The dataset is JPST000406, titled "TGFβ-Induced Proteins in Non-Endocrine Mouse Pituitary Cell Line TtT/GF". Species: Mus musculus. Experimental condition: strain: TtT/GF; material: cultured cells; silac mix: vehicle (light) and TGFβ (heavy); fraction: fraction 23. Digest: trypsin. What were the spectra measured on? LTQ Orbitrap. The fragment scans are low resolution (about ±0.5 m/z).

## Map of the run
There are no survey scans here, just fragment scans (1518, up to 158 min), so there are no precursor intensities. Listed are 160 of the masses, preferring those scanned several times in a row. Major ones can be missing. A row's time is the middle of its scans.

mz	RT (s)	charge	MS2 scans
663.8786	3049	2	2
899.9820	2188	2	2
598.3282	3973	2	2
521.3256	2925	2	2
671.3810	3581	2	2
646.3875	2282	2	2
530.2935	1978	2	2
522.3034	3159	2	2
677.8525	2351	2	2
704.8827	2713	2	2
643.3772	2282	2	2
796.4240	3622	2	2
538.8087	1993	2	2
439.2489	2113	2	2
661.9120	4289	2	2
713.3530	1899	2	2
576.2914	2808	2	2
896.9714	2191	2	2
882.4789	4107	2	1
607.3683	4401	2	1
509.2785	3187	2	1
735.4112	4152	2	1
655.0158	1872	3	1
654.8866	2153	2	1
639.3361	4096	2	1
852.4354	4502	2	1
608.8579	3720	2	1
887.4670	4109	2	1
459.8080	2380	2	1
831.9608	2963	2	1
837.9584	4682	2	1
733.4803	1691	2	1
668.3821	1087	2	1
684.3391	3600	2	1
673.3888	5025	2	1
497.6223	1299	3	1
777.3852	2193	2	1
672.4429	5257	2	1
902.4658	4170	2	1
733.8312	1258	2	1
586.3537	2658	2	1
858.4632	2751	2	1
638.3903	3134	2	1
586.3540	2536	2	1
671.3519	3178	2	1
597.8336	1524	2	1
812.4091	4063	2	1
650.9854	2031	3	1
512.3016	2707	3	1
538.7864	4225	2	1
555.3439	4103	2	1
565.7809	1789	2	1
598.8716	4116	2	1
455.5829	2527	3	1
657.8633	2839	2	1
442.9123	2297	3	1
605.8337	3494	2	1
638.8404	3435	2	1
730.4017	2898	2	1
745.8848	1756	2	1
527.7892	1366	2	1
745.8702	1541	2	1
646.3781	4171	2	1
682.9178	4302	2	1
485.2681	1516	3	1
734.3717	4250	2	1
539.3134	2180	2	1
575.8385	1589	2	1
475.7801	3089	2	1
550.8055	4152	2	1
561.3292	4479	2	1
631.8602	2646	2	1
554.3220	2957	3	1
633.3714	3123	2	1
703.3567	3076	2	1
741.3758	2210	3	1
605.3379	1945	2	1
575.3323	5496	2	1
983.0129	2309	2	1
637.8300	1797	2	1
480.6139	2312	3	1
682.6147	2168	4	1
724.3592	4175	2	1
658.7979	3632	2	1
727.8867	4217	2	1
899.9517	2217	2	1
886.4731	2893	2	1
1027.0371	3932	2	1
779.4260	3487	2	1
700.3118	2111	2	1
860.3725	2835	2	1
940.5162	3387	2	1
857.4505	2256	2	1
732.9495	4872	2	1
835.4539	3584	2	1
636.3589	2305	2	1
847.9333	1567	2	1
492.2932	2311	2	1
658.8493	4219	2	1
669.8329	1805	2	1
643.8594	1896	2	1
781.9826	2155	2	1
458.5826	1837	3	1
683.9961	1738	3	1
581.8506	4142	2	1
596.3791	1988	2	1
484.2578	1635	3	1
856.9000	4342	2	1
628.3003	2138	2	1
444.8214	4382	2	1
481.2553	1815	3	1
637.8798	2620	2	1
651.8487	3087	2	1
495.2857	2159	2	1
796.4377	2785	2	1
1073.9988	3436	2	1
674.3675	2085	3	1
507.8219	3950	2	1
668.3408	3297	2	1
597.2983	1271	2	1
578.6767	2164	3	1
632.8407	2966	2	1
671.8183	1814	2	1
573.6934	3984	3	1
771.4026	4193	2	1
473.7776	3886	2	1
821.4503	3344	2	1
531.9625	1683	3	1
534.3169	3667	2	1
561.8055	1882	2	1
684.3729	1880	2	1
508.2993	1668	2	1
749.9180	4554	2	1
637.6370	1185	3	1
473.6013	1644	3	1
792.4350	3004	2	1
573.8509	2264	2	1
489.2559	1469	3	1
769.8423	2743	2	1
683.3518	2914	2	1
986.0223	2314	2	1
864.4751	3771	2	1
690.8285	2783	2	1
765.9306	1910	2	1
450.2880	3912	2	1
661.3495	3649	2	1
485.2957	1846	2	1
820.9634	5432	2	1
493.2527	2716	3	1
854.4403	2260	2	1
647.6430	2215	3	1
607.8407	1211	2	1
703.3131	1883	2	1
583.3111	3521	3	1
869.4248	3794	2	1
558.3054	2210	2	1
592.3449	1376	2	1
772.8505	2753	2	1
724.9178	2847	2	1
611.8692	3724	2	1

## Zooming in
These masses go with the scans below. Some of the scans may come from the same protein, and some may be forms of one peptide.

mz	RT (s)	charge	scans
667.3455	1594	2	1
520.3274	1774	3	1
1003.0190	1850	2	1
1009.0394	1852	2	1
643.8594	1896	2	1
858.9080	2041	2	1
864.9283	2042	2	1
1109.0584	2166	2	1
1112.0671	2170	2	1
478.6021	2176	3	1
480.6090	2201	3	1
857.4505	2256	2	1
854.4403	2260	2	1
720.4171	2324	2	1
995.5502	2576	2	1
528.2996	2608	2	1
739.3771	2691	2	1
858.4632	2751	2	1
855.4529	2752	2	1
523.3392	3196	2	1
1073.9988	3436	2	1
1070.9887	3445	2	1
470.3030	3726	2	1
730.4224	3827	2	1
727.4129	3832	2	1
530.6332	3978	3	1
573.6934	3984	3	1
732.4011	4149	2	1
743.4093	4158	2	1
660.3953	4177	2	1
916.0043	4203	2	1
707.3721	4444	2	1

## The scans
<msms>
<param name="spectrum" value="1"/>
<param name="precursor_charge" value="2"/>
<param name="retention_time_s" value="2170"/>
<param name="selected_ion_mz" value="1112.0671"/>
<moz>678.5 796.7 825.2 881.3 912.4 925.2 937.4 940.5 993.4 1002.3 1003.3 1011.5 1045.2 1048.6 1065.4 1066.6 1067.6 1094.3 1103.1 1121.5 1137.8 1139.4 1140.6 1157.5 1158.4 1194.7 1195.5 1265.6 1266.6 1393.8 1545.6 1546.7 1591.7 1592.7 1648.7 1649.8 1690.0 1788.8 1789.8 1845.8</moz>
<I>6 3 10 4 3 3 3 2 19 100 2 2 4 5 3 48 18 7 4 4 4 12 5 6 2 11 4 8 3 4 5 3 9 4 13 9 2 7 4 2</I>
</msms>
Annotated peaks:
678.5 y8
912.4 y10 +PH
1066.6 y12 +PG
1137.8 y13 +A
1194.7 y14 +G
1265.6 y15 +A
1393.8 y17 +GA
1591.7 y19 +PT
796.7 y19++
1648.7 y20 +G
825.2 y20++
881.3 y21++ +I
925.2 y22++ +S
1002.3 y24++ +PG
1157.5 b14
1545.6 b18
1690.0 b20 +GS
1788.8 b21 +V
1845.8 b22 +G
1048.6 y12-H2O
940.5 b11-H2O
1011.5 b12-H2O
1139.4 b14-H2O
993.4 y24-H2O++ or y24-NH3++
1103.1 prec-H2O++
1067.6 y12 isotope
1140.6 b14-H2O isotope
1158.4 b14 isotope
1195.5 y14 isotope
1266.6 y15 isotope
1546.7 b18 isotope
1592.7 y19 isotope
1649.8 y20 isotope
1789.8 b21 isotope
Proposed peptide: GYPGSIGPTGAAGAPGPHGSVGPAGK[Label:13C(6)]
Confidence: confident, 99%
Protein: Collagen alpha-2(I) chain (Col1a2, Q01149)

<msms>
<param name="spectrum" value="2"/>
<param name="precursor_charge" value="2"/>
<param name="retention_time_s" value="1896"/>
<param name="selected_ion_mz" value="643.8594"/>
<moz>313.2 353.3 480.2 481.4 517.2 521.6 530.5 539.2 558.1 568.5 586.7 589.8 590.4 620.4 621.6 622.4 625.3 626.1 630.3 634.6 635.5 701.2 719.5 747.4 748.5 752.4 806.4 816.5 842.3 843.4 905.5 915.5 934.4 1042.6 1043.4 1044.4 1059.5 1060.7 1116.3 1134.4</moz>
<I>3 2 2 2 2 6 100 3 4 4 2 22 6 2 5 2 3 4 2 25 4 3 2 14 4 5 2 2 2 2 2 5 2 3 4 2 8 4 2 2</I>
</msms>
Annotated peaks:
481.4 y4
568.5 y5 +S
752.4 y7 +IA
915.5 y8 +Y
1043.4 y10 +GA
806.4 b9
934.4 b10 +Q
517.2 b6-H2O
630.3 b7-H2O
634.6 prec-H2O++
1044.4 y10 isotope
Proposed peptide: ATAGAYIASQTVK[Label:13C(6)]
Confidence: confident, 99%
Protein: Proteasome subunit beta type-5 (Psmb5, O55234)

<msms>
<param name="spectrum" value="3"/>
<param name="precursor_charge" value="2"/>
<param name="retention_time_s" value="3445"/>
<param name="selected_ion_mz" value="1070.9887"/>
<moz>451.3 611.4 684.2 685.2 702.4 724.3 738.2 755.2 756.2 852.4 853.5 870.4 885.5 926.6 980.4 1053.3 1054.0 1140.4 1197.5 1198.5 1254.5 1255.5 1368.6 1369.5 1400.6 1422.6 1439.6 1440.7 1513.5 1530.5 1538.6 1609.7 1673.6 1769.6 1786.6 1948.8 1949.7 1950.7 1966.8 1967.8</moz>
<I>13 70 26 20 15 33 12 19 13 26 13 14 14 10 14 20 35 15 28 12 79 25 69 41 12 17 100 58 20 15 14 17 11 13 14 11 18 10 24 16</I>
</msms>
Annotated peaks:
451.3 y3 +LYR
611.4 y4 +C[Carbamidomethyl]
724.3 y5 +L
852.4 y6 +Q
980.4 y7 +Q
1140.4 y8 +C[Carbamidomethyl]
1197.5 y9 +G
1254.5 y10 +G
1368.6 y11 +N
1439.6 y12 +A
1538.6 y13 +V
1609.7 y14 +A
1769.6 y15 +C[Carbamidomethyl]
885.5 y15++
702.4 b7
1530.5 b15
1966.8 b18 +C[Carbamidomethyl]LY
1422.6 y12-NH3
684.2 b7-H2O
755.2 b8-H2O
870.4 b9-NH3
1400.6 b14-NH3
1513.5 b15-NH3
1673.6 b16-NH3
1948.8 b18-H2O
1949.7 b18-NH3
853.5 y6 isotope
1198.5 y9 isotope
1255.5 y10 isotope
1369.5 y11 isotope
1440.7 y12 isotope
1950.7 b18-NH3 isotope
1967.8 b18 isotope
Proposed peptide: GTNVC[Carbamidomethyl]AVANGGC[Carbamidomethyl]QQLC[Carbamidomethyl]LYR
Confidence: confident, 99%
Protein: Prolow-density lipoprotein receptor-related protein 1 (Lrp1, Q91ZX7)

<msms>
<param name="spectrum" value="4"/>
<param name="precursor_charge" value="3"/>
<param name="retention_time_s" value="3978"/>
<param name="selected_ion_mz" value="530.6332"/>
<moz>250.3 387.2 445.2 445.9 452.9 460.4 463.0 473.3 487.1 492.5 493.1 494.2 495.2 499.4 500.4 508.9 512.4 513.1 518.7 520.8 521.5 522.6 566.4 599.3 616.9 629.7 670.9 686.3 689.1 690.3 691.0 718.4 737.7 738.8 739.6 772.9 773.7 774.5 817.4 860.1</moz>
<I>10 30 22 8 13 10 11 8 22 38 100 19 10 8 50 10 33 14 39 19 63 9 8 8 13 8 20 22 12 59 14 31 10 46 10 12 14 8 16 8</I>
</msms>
Annotated peaks:
250.3 y2 +PK[Label:13C(6)]
387.2 y3 +H
500.4 y4 +I
599.3 y5 +V
686.3 y6 +S
566.4 y11++
616.9 y12++ +T
690.3 y13++ +F
738.8 y14++ +P
493.1 y14+++
718.4 b7
817.4 b8 +V
452.9 b9++ +S
670.9 b13++
Proposed peptide: LPFTAMGVSSVIHPK[Label:13C(6)]
Confidence: confident, 99%
Protein: Oxygen-dependent coproporphyrinogen-III oxidase, mitochondrial (Cpox, P36552)

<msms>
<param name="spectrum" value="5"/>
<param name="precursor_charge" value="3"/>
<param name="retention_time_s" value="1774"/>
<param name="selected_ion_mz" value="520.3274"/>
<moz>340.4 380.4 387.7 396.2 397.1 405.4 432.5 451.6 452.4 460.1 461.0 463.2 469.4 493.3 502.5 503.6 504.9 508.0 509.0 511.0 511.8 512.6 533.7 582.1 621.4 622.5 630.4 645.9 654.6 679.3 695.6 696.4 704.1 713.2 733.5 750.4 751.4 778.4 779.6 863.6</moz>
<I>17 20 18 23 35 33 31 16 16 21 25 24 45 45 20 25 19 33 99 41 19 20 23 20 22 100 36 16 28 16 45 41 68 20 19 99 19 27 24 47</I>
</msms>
Annotated peaks:
380.4 y3 +QVK[Label:13C(6)]
493.3 y4 +L
622.5 y5 +E
750.4 y6 +Q
863.6 y7 +L
432.5 y7++
713.2 y12++
405.4 b7++
469.4 b8++ +Q
533.7 b9++ +E
654.6 b11++ +LQ
704.1 b12++ +V
751.4 y6 isotope
Proposed peptide: K[Label:13C(6)]K[Label:13C(6)]VEAQLQELQVK[Label:13C(6)]
Confidence: confident, 99%
Protein: Myosin-9 (Myh9, Q8VDD5)

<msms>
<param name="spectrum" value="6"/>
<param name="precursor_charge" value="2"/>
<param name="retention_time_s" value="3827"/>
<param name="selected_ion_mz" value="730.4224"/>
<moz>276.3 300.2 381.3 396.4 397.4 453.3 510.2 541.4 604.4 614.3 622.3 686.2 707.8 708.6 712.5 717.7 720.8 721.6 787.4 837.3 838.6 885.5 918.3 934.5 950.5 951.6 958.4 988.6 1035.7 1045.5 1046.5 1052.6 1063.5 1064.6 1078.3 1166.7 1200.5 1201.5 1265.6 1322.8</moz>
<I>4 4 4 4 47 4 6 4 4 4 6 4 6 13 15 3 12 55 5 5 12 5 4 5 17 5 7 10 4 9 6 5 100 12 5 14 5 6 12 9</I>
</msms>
Annotated peaks:
300.2 y2 +FK[Label:13C(6)]
397.4 y3 +P
510.2 y4 +I
838.6 y7 +SQI
1052.6 y9 +TI
1166.7 y10 +N
1265.6 y11 +V
1322.8 y12 +G
622.3 b6
837.3 b8 +SQ
950.5 b9 +I
1063.5 b10 +I
934.5 y8-NH3
604.4 b6-H2O
1045.5 b10-H2O
721.6 prec-H2O++
1064.6 b10 isotope
Proposed peptide: HGVNTISQIIPFK[Label:13C(6)]
Confidence: confident, 99%
Protein: Ribosomal L1 domain-containing protein 1 (Rsl1d1, Q8BVY0)

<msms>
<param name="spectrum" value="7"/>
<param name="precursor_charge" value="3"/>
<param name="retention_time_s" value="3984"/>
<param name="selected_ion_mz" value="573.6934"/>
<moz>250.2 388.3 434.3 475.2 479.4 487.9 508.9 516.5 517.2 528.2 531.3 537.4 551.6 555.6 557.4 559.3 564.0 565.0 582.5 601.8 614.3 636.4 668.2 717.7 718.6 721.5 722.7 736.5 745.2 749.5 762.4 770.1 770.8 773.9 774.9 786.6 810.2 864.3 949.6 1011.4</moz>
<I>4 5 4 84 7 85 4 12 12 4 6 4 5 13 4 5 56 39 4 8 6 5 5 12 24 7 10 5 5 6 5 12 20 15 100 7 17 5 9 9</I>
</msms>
Annotated peaks:
479.4 y4
721.5 y6 +EI
949.6 y8 +PM
475.2 y8++
601.8 y11++ +PGV
774.9 y14++ +IVK[Label:13C(6)]
614.3 b6
770.8 b8 +GV
434.3 b9++ +P
564.0 b11++ +ME
555.6 b11-H2O++
517.2 y14+++ or b5
Proposed peptide: VAIVK[Label:13C(6)]PGVPMEIVLNK[Label:13C(6)]
Confidence: confident, 99%
Protein: Hypoxia up-regulated protein 1 (Hyou1, Q9JKR6)

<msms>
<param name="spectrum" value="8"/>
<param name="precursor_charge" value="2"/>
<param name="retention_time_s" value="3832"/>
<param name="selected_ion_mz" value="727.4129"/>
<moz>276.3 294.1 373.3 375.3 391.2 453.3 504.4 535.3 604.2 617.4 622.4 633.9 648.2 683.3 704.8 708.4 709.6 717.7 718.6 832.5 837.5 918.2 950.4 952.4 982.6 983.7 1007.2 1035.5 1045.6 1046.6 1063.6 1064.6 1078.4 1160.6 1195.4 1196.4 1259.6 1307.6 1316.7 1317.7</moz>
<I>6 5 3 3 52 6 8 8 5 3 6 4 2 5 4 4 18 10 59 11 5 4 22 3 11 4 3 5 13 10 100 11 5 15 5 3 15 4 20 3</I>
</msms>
Against scan 6, this peptide measures about 6.02 Da lighter. Shared peaks include that scan's b6, b8, b9 and b10. Shifted by that mass: scan 6's y3 to 391.2, y4 to 504.4, y7 to 832.5, y11 to 1259.6, y12 to 1316.7.
Annotated peaks:
391.2 y3 +PFK
504.4 y4 +I
617.4 y5 +I
832.5 y7 +SQ
1259.6 y11
1316.7 y12 +G
622.4 b6
837.5 b8 +SQ
950.4 b9 +I
1063.6 b10 +I
1307.6 b12 +PF
604.2 b6-H2O
1045.6 b10-H2O
1035.5 a10
1160.6 y10 or b11
718.6 prec-H2O++
1064.6 b10 isotope
1317.7 y12 isotope
Proposed peptide: HGVNTISQIIPFK
Confidence: confident, 99%
Protein: Ribosomal L1 domain-containing protein 1 (Rsl1d1, Q8BVY0)

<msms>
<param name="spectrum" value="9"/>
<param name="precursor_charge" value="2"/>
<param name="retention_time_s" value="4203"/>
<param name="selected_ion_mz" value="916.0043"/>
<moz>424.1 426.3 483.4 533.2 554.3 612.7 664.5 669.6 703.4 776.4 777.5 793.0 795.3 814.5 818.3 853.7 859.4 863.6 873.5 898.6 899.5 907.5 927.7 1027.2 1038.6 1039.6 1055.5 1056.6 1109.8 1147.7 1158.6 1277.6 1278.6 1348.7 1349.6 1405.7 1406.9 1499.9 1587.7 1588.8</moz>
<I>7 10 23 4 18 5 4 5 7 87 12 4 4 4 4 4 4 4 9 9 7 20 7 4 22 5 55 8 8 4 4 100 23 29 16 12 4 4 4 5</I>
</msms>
Annotated peaks:
483.4 y5
776.4 y8 +PPV
1038.6 y10 +MM
1277.6 y13 +PAA
1405.7 y14 +Q
703.4 y14++
795.3 y16++ +AL
859.4 y17++ +Q
426.3 b4
554.3 b5 +Q
1055.5 b10
1348.7 b13 +PPV
1587.7 b16 +PAA
1499.9 b15-NH3
777.5 y8 isotope
1039.6 y10 isotope
1056.6 b10 isotope
1278.6 y13 isotope
1349.6 b13 isotope
1406.9 y14 isotope
Proposed peptide: LQALQPAAMMPPVPAAPK
Confidence: confident, 99%
Protein: Disintegrin and metalloproteinase domain-containing protein 17 (Adam17, Q9Z0F8)

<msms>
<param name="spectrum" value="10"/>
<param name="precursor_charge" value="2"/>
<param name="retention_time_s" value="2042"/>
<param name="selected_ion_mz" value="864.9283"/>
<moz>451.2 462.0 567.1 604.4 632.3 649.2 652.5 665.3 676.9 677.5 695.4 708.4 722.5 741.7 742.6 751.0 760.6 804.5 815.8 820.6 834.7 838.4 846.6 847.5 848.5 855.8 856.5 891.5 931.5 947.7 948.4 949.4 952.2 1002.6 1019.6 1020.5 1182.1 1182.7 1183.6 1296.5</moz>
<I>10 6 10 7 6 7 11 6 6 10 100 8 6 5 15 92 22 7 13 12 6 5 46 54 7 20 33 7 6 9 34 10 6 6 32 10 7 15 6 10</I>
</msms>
Annotated peaks:
760.6 y7
891.5 y8 +M
948.4 y9 +G
1019.6 y10 +A
1182.7 y11 +Y
1296.5 y12 +N
649.2 y12++
722.5 y13++ +F
751.0 y14++ +G
815.8 y15++ +E
838.4 b8
931.5 y9-NH3
1002.6 y10-NH3
820.6 b8-H2O
855.8 prec-H2O++
949.4 y9 isotope
1020.5 y10 isotope
1183.6 y11 isotope
Proposed peptide: VEGFNYAGMGNSTNK[Label:13C(6)]K[Label:13C(6)]
Confidence: confident, 99%
Protein: ATP-dependent RNA helicase A (Dhx9, O70133)

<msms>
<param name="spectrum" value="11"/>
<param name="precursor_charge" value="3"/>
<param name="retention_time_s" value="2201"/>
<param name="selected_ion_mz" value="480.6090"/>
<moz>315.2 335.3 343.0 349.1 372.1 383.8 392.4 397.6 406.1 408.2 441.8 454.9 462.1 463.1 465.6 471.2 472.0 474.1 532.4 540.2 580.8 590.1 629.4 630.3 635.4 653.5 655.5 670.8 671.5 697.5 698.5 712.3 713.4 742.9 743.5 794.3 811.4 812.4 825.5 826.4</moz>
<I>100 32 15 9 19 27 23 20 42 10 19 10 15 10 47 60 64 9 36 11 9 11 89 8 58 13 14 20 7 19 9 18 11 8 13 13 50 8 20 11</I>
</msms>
Annotated peaks:
532.4 y5
629.4 y6 +P
315.2 y6++
743.5 y7 +N
635.4 y11++
670.8 y12++ +A
697.5 b6
811.4 b7 +N
406.1 b7++
454.9 b8++ +P
630.3 y6 isotope
698.5 b6 isotope
812.4 b7 isotope
Proposed peptide: VAIHYINPPNPAK[Label:13C(6)]
Confidence: fairly confident, 90%
Protein: mRNA export factor (Rae1, Q8C570)

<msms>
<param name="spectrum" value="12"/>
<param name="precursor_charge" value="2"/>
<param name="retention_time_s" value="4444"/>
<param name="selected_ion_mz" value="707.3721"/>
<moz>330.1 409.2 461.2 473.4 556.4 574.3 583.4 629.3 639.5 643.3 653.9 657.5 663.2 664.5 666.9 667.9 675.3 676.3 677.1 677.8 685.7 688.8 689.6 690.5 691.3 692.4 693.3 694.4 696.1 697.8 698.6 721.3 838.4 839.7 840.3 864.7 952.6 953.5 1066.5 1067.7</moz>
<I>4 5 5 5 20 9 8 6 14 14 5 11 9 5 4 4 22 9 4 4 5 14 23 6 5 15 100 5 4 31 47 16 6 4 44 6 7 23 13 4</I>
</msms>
Annotated peaks:
643.3 y5
952.6 y8 +LPV
1066.5 y9 +N
583.4 y10++ +V
574.3 y10-H2O++
330.1 b3-H2O
698.6 prec-H2O++
1067.7 y9 isotope
Proposed peptide: TM[Oxidation]VNLPVMSPFR[Label:13C(6)]
Confidence: tentative, 55%
Protein: Inositol-trisphosphate 3-kinase A (Itpka, Q8R071), if the peptide is right

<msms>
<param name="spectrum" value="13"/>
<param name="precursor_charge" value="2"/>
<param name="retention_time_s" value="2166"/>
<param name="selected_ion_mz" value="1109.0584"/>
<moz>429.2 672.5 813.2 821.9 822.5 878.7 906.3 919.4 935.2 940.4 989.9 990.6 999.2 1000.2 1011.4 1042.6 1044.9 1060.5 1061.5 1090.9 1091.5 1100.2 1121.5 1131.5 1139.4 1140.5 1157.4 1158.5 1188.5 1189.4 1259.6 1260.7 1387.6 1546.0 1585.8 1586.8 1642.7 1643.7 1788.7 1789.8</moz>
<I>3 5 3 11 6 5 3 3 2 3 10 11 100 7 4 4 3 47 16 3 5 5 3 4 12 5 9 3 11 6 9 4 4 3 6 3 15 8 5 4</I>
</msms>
Against scan 1, this peptide measures about 6.02 Da lighter. Shared peaks include that scan's b14 and b21. Moved by the same mass: scan 1's y8 to 672.5, y10 to 906.3, y12 to 1060.5, y13 to 1131.5, y14 to 1188.5.
Annotated peaks:
429.2 y5
672.5 y8 +GSV
906.3 y10 +PH
1060.5 y12 +PG
1131.5 y13 +A
1188.5 y14 +G
1259.6 y15 +A
1387.6 y17 +GA
1585.8 y19 +PT
1642.7 y20 +G
821.9 y20++
878.7 y21++ +I
999.2 y24++ +PGS
1157.4 b14
1788.7 b21
1042.6 y12-H2O
989.9 y24-H2O++
940.4 b11-H2O
1011.4 b12-H2O
1139.4 b14-H2O
1100.2 prec-H2O++
1061.5 y12 isotope
1158.5 b14 isotope
1189.4 y14 isotope
1260.7 y15 isotope
1586.8 y19 isotope
1643.7 y20 isotope
1789.8 b21 isotope
Proposed peptide: GYPGSIGPTGAAGAPGPHGSVGPAGK
Confidence: fairly confident, 90%
Protein: Collagen alpha-2(I) chain (Col1a2, Q01149)

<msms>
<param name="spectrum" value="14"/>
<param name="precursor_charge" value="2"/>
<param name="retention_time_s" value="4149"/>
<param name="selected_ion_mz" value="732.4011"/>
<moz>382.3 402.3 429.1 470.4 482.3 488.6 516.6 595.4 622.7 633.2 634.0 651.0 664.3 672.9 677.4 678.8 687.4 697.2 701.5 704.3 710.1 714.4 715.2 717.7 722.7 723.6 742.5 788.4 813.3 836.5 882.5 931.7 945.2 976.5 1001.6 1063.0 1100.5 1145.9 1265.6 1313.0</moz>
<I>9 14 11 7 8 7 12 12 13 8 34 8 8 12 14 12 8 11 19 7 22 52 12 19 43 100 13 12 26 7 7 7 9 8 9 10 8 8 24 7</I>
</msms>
Annotated peaks:
402.3 y4
742.5 y7 +NLL
813.3 y8 +A
1001.6 y10 +GM
1265.6 y12 +TY
836.5 b8
704.3 b7-H2O
931.7 b9-H2O
723.6 prec-H2O++
Proposed peptide: VVTYGMANLLTGPK
Confidence: fairly confident, 90%
Protein: Synaptic vesicle membrane protein VAT-1 homolog (Vat1, Q62465)

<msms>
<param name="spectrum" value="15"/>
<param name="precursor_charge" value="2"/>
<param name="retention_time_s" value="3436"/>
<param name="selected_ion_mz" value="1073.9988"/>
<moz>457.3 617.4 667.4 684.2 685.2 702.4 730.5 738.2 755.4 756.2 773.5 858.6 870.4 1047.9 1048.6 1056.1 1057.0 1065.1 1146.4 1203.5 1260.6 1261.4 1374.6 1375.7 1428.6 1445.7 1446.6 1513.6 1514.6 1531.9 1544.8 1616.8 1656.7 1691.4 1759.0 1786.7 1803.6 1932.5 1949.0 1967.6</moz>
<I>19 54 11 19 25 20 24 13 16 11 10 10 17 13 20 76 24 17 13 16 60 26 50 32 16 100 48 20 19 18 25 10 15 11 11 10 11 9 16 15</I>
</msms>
Against scan 3, the neutral mass is about 6.02 Da heavier. Shared peaks include scan 3's b7. Shifted by that mass: scan 3's y3 to 457.3, y4 to 617.4, y5 to 730.5, y6 to 858.6, y8 to 1146.4.
Annotated peaks:
457.3 y3 +LYR[Label:13C(6)]
617.4 y4 +C[Carbamidomethyl]
730.5 y5 +L
858.6 y6 +Q
1146.4 y8 +C[Carbamidomethyl]Q
1203.5 y9 +G
1260.6 y10 +G
1374.6 y11 +N
1445.7 y12 +A
1544.8 y13 +V
702.4 b7
1428.6 y12-NH3
685.2 b7-NH3
755.4 b8-H2O
870.4 b9-NH3
1513.6 b15-NH3
1949.0 b18-H2O
1065.1 prec-H2O++
1375.7 y11 isotope
1446.6 y12 isotope
1514.6 b15-NH3 isotope
Proposed peptide: GTNVC[Carbamidomethyl]AVANGGC[Carbamidomethyl]QQLC[Carbamidomethyl]LYR[Label:13C(6)]
Confidence: confident, 99%
Protein: Prolow-density lipoprotein receptor-related protein 1 (Lrp1, Q91ZX7)

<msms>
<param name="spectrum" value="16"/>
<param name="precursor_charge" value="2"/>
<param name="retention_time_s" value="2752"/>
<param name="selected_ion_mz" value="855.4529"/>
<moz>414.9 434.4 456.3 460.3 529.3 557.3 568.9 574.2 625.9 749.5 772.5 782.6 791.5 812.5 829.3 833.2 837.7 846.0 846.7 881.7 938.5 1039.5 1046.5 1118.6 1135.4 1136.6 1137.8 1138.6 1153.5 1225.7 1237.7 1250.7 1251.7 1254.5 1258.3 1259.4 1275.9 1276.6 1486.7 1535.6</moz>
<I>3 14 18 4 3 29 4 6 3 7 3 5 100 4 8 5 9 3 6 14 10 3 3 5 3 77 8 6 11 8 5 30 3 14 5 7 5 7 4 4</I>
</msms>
Annotated peaks:
456.3 y4
557.3 y5 +T
881.7 y8 +PQV
938.5 y9 +G
1039.5 y10 +T
1136.6 y11 +P
568.9 y11++
1250.7 y12 +N
625.9 y12++
791.5 y15++ +PAY
460.3 b5
574.2 b6 +N
772.5 b8 +PT
829.3 b9 +G
1153.5 b12 +PQV
1254.5 b13 +T
1535.6 b16 +PLA
1118.6 y11-H2O
1135.4 b12-H2O
1137.8 y11 isotope
1251.7 y12 isotope
Proposed peptide: GAPAYNPTGPQVTPLAR
Confidence: confident, 99%
Protein: LIM domain-binding protein 3 (Ldb3, Q9JKS4)

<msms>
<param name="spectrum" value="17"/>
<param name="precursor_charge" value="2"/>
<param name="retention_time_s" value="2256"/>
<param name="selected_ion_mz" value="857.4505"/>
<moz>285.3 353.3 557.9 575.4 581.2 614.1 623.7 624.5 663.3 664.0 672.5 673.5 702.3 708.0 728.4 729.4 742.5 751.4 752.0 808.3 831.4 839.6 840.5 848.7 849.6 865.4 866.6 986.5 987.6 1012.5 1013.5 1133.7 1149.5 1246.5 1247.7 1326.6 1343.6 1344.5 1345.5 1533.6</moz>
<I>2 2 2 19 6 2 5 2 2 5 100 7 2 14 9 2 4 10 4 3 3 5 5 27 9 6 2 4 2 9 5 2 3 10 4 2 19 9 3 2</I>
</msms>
Annotated peaks:
581.2 y5
728.4 y6 +F
865.4 y7 +H
1012.5 y8 +F
1149.5 y9 +H
575.4 y9++
1246.5 y10 +P
623.7 y10++
1343.6 y11 +P
672.5 y11++
708.0 y12++ +A
751.4 y13++ +S
702.3 b7
986.5 b9 +FH
1133.7 b10 +F
1326.6 y11-NH3
663.3 y11-H2O++
742.5 y13-H2O++
353.3 b4-H2O
831.4 b8-H2O
848.7 prec-H2O++
729.4 y6 isotope
866.6 y7 isotope
987.6 b9 isotope
1013.5 y8 isotope
1247.7 y10 isotope
1344.5 y11 isotope
Proposed peptide: VLSAPPHFHFGQTNR[Label:13C(6)]
Confidence: confident, 99%
Protein: Elongation factor 1-gamma (Eef1g, Q9D8N0)

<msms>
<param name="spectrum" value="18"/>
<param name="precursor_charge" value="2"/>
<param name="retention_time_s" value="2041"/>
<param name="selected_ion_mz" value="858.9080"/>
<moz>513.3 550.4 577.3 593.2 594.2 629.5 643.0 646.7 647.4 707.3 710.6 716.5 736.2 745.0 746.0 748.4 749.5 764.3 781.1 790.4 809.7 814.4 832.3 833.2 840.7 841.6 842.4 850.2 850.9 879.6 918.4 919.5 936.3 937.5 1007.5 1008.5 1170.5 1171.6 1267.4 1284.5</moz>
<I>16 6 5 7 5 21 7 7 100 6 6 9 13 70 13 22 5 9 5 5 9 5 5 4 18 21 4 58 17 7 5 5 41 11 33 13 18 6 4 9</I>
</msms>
Relative to scan 10, the neutral mass is about 12.04 Da lighter. Moved by the same mass: that scan's y7 to 748.4, y8 to 879.6, y9 to 936.3, y10 to 1007.5, y11 to 1170.5.
Annotated peaks:
577.3 y5
748.4 y7 +GN
879.6 y8 +M
936.3 y9 +G
1007.5 y10 +A
1170.5 y11 +Y
1284.5 y12 +N
643.0 y12++
716.5 y13++ +F
745.0 y14++ +G
809.7 y15++ +E
918.4 y9-H2O
919.5 y9-NH3
1267.4 y12-NH3
764.3 b7-NH3
850.2 prec-H2O++
749.5 y7 isotope
937.5 y9 isotope
1008.5 y10 isotope
1171.6 y11 isotope
Proposed peptide: VEGFNYAGMGNSTNKK
Confidence: confident, 99%
Protein: ATP-dependent RNA helicase A (Dhx9, O70133)

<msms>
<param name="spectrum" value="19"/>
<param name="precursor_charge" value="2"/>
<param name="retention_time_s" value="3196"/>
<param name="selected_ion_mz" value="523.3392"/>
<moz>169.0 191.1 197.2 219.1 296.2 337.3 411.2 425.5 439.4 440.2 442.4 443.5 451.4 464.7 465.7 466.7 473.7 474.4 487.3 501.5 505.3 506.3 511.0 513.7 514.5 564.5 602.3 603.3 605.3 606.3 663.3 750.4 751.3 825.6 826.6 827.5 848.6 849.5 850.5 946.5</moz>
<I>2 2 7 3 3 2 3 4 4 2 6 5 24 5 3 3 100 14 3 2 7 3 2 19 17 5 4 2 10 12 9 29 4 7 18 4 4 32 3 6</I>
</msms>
Annotated peaks:
337.3 y3 +LAK[Label:13C(6)]
564.5 y5 +NL
663.3 y6 +V
750.4 y7 +S
849.5 y8 +V
425.5 y8++
946.5 y9 +P
473.7 y9++
197.2 b2 +VP
296.2 b3 +V
169.0 a2
751.3 y7 isotope
850.5 y8 isotope
Proposed peptide: VPVSVNLLAK[Label:13C(6)]
Confidence: confident, 99%
Protein: Ribosomal L1 domain-containing protein 1 (Rsl1d1, Q8BVY0)

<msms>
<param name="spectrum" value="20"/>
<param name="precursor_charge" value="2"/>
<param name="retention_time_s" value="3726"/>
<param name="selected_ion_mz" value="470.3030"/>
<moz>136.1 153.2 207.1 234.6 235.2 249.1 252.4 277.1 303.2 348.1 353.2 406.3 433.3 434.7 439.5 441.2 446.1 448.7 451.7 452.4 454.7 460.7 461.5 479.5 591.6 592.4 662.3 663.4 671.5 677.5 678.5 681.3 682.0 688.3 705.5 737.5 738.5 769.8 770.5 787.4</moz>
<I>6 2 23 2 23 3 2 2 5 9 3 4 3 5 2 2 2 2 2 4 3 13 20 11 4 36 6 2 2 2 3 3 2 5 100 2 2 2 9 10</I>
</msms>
Annotated peaks:
153.2 y1 +K[Label:13C(6)]
479.5 y4 +NLV
592.4 y5 +L
705.5 y6 +I
353.2 y6++
348.1 b3 +AYI
688.3 b6 +LNL
787.4 b7 +V
671.5 b6-NH3
770.5 b7-NH3
207.1 a2
433.3 a4
235.2 b2 or y2-NH3
461.5 prec-H2O++
Proposed peptide: AYILNLVK[Label:13C(6)]
Confidence: confident, 99%
Protein: T-complex protein 1 subunit delta (Cct4, P80315)

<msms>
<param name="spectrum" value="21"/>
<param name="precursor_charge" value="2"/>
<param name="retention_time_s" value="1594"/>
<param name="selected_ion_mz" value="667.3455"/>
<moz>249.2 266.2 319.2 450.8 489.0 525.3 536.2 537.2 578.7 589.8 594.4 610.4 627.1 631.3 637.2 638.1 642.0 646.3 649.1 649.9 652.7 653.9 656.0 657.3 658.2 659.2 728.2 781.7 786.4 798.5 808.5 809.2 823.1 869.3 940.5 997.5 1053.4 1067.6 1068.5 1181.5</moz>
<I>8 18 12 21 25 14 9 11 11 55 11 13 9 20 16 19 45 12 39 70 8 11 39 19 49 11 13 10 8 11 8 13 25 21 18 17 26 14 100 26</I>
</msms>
Annotated peaks:
525.3 y4
638.1 y5 +L
798.5 y6 +C[Carbamidomethyl]
869.3 y7 +A
997.5 y8 +Q
1068.5 y9 +A
266.2 b2 +HQ
536.2 b5 +AQA
809.2 b7 +C[Carbamidomethyl]L
940.5 b8 +M
1053.4 b9 +L
1181.5 b10 +Q
249.2 b2-NH3
319.2 b3-H2O
658.2 prec-H2O++
Proposed peptide: HQAQAC[Carbamidomethyl]LMLQK[Label:13C(6)]
Confidence: confident, 99%
Protein: Myb-binding protein 1A (Mybbp1a, Q7TPV4)

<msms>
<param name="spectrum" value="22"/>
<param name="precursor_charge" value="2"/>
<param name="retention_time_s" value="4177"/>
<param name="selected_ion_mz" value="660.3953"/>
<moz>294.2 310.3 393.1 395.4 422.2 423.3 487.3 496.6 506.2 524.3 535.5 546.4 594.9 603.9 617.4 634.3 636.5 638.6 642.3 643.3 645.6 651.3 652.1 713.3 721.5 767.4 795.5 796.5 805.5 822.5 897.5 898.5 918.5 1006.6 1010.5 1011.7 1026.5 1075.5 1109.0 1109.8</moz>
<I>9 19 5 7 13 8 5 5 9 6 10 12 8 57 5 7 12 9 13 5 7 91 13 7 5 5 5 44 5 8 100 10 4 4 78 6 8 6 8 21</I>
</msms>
Annotated peaks:
294.2 y2 +LR[Label:13C(6)]
422.2 y3 +Q
535.5 y4 +L
636.5 y5 +T
796.5 y6 +C[Carbamidomethyl]
897.5 y7 +T
1010.5 y8 +L
1109.8 y9 +V
603.9 y10++ +P
310.3 b3 +LPV
524.3 b5 +LT
1026.5 b9
546.4 y9-H2O++
594.9 y10-H2O++
767.4 b7-H2O
395.4 a4
506.2 y8++ or b5-H2O
651.3 prec-H2O++
Proposed peptide: LPVLTC[Carbamidomethyl]TLQLR[Label:13C(6)]
Confidence: confident, 99%
Protein: Pyridoxal-dependent decarboxylase domain-containing protein 1 (Pdxdc1, Q99K01)

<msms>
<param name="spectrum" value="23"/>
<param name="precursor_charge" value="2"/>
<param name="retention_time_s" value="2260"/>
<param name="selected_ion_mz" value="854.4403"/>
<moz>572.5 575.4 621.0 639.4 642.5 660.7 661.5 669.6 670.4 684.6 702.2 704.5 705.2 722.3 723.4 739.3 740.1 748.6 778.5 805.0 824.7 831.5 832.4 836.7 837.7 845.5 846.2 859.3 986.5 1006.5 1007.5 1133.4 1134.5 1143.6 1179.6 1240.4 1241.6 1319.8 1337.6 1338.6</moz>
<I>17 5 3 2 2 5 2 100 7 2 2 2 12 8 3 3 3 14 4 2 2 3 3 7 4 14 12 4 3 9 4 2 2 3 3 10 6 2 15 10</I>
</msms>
Compared with scan 17, this peptide measures about 6.02 Da lighter. The peaks in common include scan 17's b9. Moved by the same mass: scan 17's y5 to 575.4, y6 to 722.3, y7 to 859.3, y8 to 1006.5, y9 to 1143.6.
Annotated peaks:
575.4 y5
722.3 y6 +F
859.3 y7 +H
1006.5 y8 +F
1143.6 y9 +H
572.5 y9++
1240.4 y10 +P
1337.6 y11 +P
669.6 y11++
748.6 y13++ +SA
805.0 y14++ +L
986.5 b9
831.5 b8-H2O
705.2 y12++ or y6-NH3
845.5 prec-H2O++
846.2 prec-NH3++
723.4 y6 isotope
1007.5 y8 isotope
1241.6 y10 isotope
1338.6 y11 isotope
Proposed peptide: VLSAPPHFHFGQTNR
Confidence: confident, 99%
Protein: Elongation factor 1-gamma (Eef1g, Q9D8N0)

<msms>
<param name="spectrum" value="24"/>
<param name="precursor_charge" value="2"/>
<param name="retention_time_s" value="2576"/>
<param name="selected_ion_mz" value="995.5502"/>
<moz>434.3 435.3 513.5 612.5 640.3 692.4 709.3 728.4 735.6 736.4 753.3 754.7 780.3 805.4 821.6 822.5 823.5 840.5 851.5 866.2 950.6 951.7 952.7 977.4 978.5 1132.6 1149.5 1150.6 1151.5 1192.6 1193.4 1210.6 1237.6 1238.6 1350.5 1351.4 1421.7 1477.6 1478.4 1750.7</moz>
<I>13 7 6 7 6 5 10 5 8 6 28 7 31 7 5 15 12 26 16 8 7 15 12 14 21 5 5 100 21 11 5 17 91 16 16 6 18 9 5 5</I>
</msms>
Annotated peaks:
780.3 y8
851.5 y9 +A
1150.6 y12 +PTT
1237.6 y13 +S
1350.5 y14 +L
1421.7 y15 +A
640.3 b6
753.3 b7 +L
840.5 b8 +S
1210.6 b12
1477.6 b15 +PAV
1750.7 b18 +SSV
1132.6 y12-H2O
736.4 b7-NH3
822.5 b8-H2O
1192.6 b12-H2O
1151.5 y12 isotope
1238.6 y13 isotope
1351.4 y14 isotope
1478.4 b15 isotope
Proposed peptide: LQQQAALSPTTAPAVSSVSK[Label:13C(6)]
Confidence: confident, 99%
Protein: Transcriptional repressor p66-beta (Gatad2b, Q8VHR5)

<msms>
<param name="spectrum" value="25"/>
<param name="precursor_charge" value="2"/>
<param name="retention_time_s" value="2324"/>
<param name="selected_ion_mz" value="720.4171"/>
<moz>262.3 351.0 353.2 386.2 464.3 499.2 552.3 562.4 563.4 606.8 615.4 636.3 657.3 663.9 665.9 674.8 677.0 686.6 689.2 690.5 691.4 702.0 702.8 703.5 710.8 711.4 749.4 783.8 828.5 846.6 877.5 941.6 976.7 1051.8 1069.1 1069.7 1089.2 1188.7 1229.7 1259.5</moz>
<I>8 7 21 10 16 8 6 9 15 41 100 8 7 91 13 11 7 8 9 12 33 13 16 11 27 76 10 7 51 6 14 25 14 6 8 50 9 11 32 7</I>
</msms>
Annotated peaks:
464.3 y4
563.4 y5 +V
691.4 y6 +Q
828.5 y7 +H
941.6 y8 +L
1069.7 y9 +Q
1229.7 y10 +C[Carbamidomethyl]
615.4 y10++
663.9 y11++ +P
499.2 b4
749.4 b6 +LH
877.5 b7 +Q
1188.7 b10 +VIV
1051.8 y9-H2O
353.2 b3-H2O
711.4 prec-H2O++
Proposed peptide: LPC[Carbamidomethyl]QLHQVIVAR[Label:13C(6)]
Confidence: confident, 99%
Protein: Calpain-2 catalytic subunit (Capn2, O08529)

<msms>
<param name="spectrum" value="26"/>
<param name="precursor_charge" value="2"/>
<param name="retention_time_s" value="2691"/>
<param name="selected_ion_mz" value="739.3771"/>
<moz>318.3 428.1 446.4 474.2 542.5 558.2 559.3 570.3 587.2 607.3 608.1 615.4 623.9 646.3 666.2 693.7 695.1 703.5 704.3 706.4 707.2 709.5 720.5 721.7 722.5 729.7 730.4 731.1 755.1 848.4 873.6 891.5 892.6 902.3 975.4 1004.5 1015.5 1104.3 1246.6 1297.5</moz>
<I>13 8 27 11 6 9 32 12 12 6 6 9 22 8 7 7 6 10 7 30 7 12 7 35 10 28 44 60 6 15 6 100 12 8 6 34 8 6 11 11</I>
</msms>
Annotated peaks:
318.3 y2 +HR[Label:13C(6)]
559.3 y4 +LQ
706.4 y5 +F
891.5 y7 +GQ
1004.5 y8 +L
1246.6 y10 +NQ
623.9 y10++
474.2 b4
587.2 b5 +L
1297.5 b11
428.1 y3-H2O
570.3 b5-NH3
755.1 b7-NH3
902.3 b8-NH3
1015.5 b9-NH3
446.4 y3 or y7++
730.4 prec-H2O++
707.2 y5 isotope
892.6 y7 isotope
Proposed peptide: AC[Carbamidomethyl]NQLGQFLQHR[Label:13C(6)]
Confidence: confident, 99%
Protein: AP-2 complex subunit alpha-2 (Ap2a2, P17427) (or a close relative)

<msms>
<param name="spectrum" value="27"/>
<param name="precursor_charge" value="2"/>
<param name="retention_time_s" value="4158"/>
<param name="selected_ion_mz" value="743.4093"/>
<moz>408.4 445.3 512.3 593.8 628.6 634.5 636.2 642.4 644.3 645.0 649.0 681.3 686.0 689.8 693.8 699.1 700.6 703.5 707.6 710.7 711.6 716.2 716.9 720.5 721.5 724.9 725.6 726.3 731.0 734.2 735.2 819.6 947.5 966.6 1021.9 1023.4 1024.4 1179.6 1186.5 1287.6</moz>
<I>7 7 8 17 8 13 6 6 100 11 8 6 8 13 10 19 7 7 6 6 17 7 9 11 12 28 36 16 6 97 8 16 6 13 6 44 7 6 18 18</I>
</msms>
Annotated peaks:
408.4 y4
634.5 y6 +LL
819.6 y8 +AN
966.6 y9 +M[Oxidation]
1023.4 y10 +G
512.3 y10++
1186.5 y11 +Y
593.8 y11++
1287.6 y12 +T
644.3 y12++
693.8 y13++ +V
1179.6 b11
445.3 b4-H2O
720.5 b7-H2O
947.5 b9-H2O
734.2 prec-H2O++
1024.4 y10 isotope
Proposed peptide: VVTYGM[Oxidation]ANLLTGPK[Label:13C(6)]
Confidence: confident, 99%
Protein: Synaptic vesicle membrane protein VAT-1 homolog (Vat1, Q62465)

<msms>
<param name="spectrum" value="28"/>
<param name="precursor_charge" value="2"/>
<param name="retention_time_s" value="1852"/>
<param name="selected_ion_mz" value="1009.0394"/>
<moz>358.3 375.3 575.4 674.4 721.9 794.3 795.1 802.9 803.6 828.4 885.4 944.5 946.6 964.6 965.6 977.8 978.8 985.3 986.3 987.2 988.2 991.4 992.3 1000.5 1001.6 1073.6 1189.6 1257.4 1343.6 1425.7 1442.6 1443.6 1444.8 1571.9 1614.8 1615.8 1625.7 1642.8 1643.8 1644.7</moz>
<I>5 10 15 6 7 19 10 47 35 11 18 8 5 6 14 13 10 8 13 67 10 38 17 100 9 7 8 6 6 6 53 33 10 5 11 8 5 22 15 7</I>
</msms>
Annotated peaks:
375.3 y3 +PPR[Label:13C(6)]
674.4 y6 +PMA
828.4 y8 +PG
885.4 y9 +G
986.3 y10 +T
1073.6 y11 +S
1442.6 y15
721.9 y15++
802.9 y16++ +R[Label:13C(6)]
575.4 b5
944.5 b9
1189.6 b12 +STG
1343.6 b14 +PG
1571.9 b16 +PM
1642.8 b17 +A
358.3 y3-NH3
1425.7 y15-NH3
1625.7 b17-NH3
1614.8 a17
1443.6 y15 isotope
1643.8 b17 isotope
Proposed peptide: IVAER[Label:13C(6)]PGTNSTGPGPMAPPR[Label:13C(6)]
Confidence: fairly confident, 90%
Protein: Transcription intermediary factor 1-beta (Trim28, Q62318)

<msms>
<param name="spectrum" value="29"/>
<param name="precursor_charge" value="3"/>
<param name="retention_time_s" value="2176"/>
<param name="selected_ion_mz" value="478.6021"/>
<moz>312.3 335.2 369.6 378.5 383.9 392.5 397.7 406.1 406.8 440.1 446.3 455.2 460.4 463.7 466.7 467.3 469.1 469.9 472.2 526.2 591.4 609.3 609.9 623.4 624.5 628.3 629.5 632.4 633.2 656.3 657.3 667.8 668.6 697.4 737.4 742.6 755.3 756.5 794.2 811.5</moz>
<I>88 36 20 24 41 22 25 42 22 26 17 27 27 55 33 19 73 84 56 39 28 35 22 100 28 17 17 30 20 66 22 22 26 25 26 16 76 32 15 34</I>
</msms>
Against scan 11, this peptide measures about 6.02 Da lighter. The peaks in common include scan 11's b6, b7, b7++ and b8++. Shifted by that mass, divided by the ion's charge: scan 11's y5 to 526.2, y6 to 623.4, y6++ to 312.3, y7 to 737.4, y11++ to 632.4.
Annotated peaks:
526.2 y5
623.4 y6 +P
312.3 y6++
737.4 y7 +N
369.6 y7++
632.4 y11++
667.8 y12++ +A
697.4 b6
811.5 b7 +N
406.1 b7++
455.2 b8++ +P
609.3 b11++ +PNP
624.5 y6 isotope
Proposed peptide: VAIHYINPPNPAK
Confidence: confident, 99%
Protein: mRNA export factor (Rae1, Q8C570)

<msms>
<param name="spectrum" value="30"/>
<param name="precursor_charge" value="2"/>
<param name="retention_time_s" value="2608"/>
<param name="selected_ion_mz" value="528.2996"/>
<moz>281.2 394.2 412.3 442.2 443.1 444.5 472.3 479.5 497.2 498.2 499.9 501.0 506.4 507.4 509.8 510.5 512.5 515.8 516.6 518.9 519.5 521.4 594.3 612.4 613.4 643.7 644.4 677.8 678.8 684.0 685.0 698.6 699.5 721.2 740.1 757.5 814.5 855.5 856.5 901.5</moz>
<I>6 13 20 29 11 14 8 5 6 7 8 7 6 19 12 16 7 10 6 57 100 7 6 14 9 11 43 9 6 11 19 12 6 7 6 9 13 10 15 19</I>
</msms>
Annotated peaks:
281.2 y3 +AGK[Label:13C(6)]
644.4 y6 +LSY
757.5 y7 +L
814.5 y8 +G
901.5 y9 +S
499.9 y10++ +P
412.3 b5
612.4 b7 +LS
394.2 b5-H2O
507.4 b6-H2O
594.3 b7-H2O
519.5 prec-H2O++
Proposed peptide: GPSGLLSYAGK[Label:13C(6)]
Confidence: fairly confident, 90%
Protein: NADH-cytochrome b5 reductase 1 (Cyb5r1, Q9DB73)

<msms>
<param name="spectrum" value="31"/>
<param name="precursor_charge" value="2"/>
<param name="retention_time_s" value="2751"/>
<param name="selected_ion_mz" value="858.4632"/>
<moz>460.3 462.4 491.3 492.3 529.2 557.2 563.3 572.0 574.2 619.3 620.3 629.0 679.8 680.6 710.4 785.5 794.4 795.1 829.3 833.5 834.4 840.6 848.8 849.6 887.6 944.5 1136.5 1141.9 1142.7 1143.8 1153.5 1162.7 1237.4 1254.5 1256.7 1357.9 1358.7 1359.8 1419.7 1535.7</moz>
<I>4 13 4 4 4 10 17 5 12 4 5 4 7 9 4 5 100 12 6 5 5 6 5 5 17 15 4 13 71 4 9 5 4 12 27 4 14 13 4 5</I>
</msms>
Against scan 16, the neutral mass is about 6.02 Da heavier. Recurring here: scan 16's b5, b6, b9, b12, b13 and b16. Shifted by that mass: scan 16's y4 to 462.4, y5 to 563.3, y8 to 887.6, y9 to 944.5, y11 to 1142.7.
Annotated peaks:
462.4 y4
563.3 y5 +T
887.6 y8 +PQV
944.5 y9 +G
1142.7 y11 +PT
572.0 y11++
1256.7 y12 +N
629.0 y12++
1419.7 y13 +Y
710.4 y13++
794.4 y15++ +PA
460.3 b5
574.2 b6 +N
829.3 b9 +PTG
1153.5 b12 +PQV
1254.5 b13 +T
1535.7 b16 +PLA
785.5 y15-H2O++
557.2 b6-NH3
1136.5 b12-NH3
849.6 prec-H2O++
1143.8 y11 isotope
Proposed peptide: GAPAYNPTGPQVTPLAR[Label:13C(6)]
Confidence: confident, 99%
Protein: LIM domain-binding protein 3 (Ldb3, Q9JKS4)

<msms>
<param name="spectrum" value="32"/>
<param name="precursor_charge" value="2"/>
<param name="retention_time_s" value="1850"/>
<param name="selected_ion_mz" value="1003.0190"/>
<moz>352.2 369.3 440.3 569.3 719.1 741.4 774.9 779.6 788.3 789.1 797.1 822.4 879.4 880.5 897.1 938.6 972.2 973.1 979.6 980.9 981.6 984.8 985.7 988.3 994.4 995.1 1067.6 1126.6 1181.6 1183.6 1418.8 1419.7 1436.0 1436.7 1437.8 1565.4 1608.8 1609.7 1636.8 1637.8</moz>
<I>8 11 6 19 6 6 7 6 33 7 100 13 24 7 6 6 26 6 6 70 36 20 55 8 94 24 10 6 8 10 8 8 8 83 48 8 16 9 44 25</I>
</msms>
Annotated peaks:
369.3 y3 +PPR
440.3 y4 +A
822.4 y8
879.4 y9 +G
1067.6 y11 +ST
1181.6 y12 +N
1436.7 y15 +PGT
719.1 y15++
797.1 y16++ +R
897.1 y18++ +AE
569.3 b5
938.6 b9
1126.6 b11 +ST
1183.6 b12 +G
1636.8 b17
352.2 y3-NH3
1418.8 y15-H2O
1419.7 y15-NH3
1608.8 a17
994.4 prec-H2O++
880.5 y9 isotope
1437.8 y15 isotope
1637.8 b17 isotope
Proposed peptide: IVAERPGTNSTGPGPMAPPR
Confidence: confident, 99%
Protein: Transcription intermediary factor 1-beta (Trim28, Q62318)

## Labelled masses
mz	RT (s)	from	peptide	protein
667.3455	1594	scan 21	HQAQAC[Carbamidomethyl]LMLQK[Label:13C(6)]	Mybbp1a
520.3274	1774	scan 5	K[Label:13C(6)]K[Label:13C(6)]VEAQLQELQVK[Label:13C(6)]	Myh9
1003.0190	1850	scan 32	IVAERPGTNSTGPGPMAPPR	Trim28
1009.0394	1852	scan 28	IVAER[Label:13C(6)]PGTNSTGPGPMAPPR[Label:13C(6)]	Trim28
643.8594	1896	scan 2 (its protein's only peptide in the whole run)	ATAGAYIASQTVK[Label:13C(6)]	Psmb5 (rests on one peptide)
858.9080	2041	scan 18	VEGFNYAGMGNSTNKK	Dhx9
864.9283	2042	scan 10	VEGFNYAGMGNSTNK[Label:13C(6)]K[Label:13C(6)]	Dhx9
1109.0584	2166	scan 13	GYPGSIGPTGAAGAPGPHGSVGPAGK	Col1a2
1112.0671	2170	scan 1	GYPGSIGPTGAAGAPGPHGSVGPAGK[Label:13C(6)]	Col1a2
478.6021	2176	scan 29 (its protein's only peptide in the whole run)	VAIHYINPPNPAK	Rae1 (rests on one peptide)
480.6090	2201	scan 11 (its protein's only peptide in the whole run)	VAIHYINPPNPAK[Label:13C(6)]	Rae1 (rests on one peptide)
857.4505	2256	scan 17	VLSAPPHFHFGQTNR[Label:13C(6)]	Eef1g
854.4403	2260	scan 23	VLSAPPHFHFGQTNR	Eef1g
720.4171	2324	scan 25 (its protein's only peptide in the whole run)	LPC[Carbamidomethyl]QLHQVIVAR[Label:13C(6)]	Capn2 (rests on one peptide)
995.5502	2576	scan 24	LQQQAALSPTTAPAVSSVSK[Label:13C(6)]	Gatad2b
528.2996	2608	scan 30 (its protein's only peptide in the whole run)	GPSGLLSYAGK[Label:13C(6)]	Cyb5r1 (rests on one peptide)
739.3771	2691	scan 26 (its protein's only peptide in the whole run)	AC[Carbamidomethyl]NQLGQFLQHR[Label:13C(6)]	Ap2a2 (or a close relative) (rests on one peptide)
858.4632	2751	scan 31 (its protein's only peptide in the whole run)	GAPAYNPTGPQVTPLAR[Label:13C(6)]	Ldb3 (rests on one peptide)
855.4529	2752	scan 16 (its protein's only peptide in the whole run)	GAPAYNPTGPQVTPLAR	Ldb3 (rests on one peptide)
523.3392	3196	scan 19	VPVSVNLLAK[Label:13C(6)]	Rsl1d1
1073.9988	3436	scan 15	GTNVC[Carbamidomethyl]AVANGGC[Carbamidomethyl]QQLC[Carbamidomethyl]LYR[Label:13C(6)]	Lrp1
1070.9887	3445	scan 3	GTNVC[Carbamidomethyl]AVANGGC[Carbamidomethyl]QQLC[Carbamidomethyl]LYR	Lrp1
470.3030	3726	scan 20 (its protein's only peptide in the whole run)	AYILNLVK[Label:13C(6)]	Cct4 (rests on one peptide)
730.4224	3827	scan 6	HGVNTISQIIPFK[Label:13C(6)]	Rsl1d1
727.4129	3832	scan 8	HGVNTISQIIPFK	Rsl1d1
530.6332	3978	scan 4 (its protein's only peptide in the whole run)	LPFTAMGVSSVIHPK[Label:13C(6)]	Cpox (rests on one peptide)
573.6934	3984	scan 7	VAIVK[Label:13C(6)]PGVPMEIVLNK[Label:13C(6)]	Hyou1
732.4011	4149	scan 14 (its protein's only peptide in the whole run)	VVTYGMANLLTGPK	Vat1 (rests on one peptide)
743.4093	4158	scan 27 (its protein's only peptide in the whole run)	VVTYGM[Oxidation]ANLLTGPK[Label:13C(6)]	Vat1 (rests on one peptide)
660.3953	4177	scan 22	LPVLTC[Carbamidomethyl]TLQLR[Label:13C(6)]	Pdxdc1
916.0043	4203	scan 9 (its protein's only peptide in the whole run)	LQALQPAAMMPPVPAAPK	Adam17 (rests on one peptide)
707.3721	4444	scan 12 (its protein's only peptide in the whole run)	TM[Oxidation]VNLPVMSPFR[Label:13C(6)] (uncertain)	Itpka, if the peptide is right (rests on one peptide)

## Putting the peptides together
- Scans 6, 8 and 19: 2 peptides of Ribosomal L1 domain-containing protein 1 (Rsl1d1, Q8BVY0). These scans cover residues 120-132 and 178-187 of its 452 residues.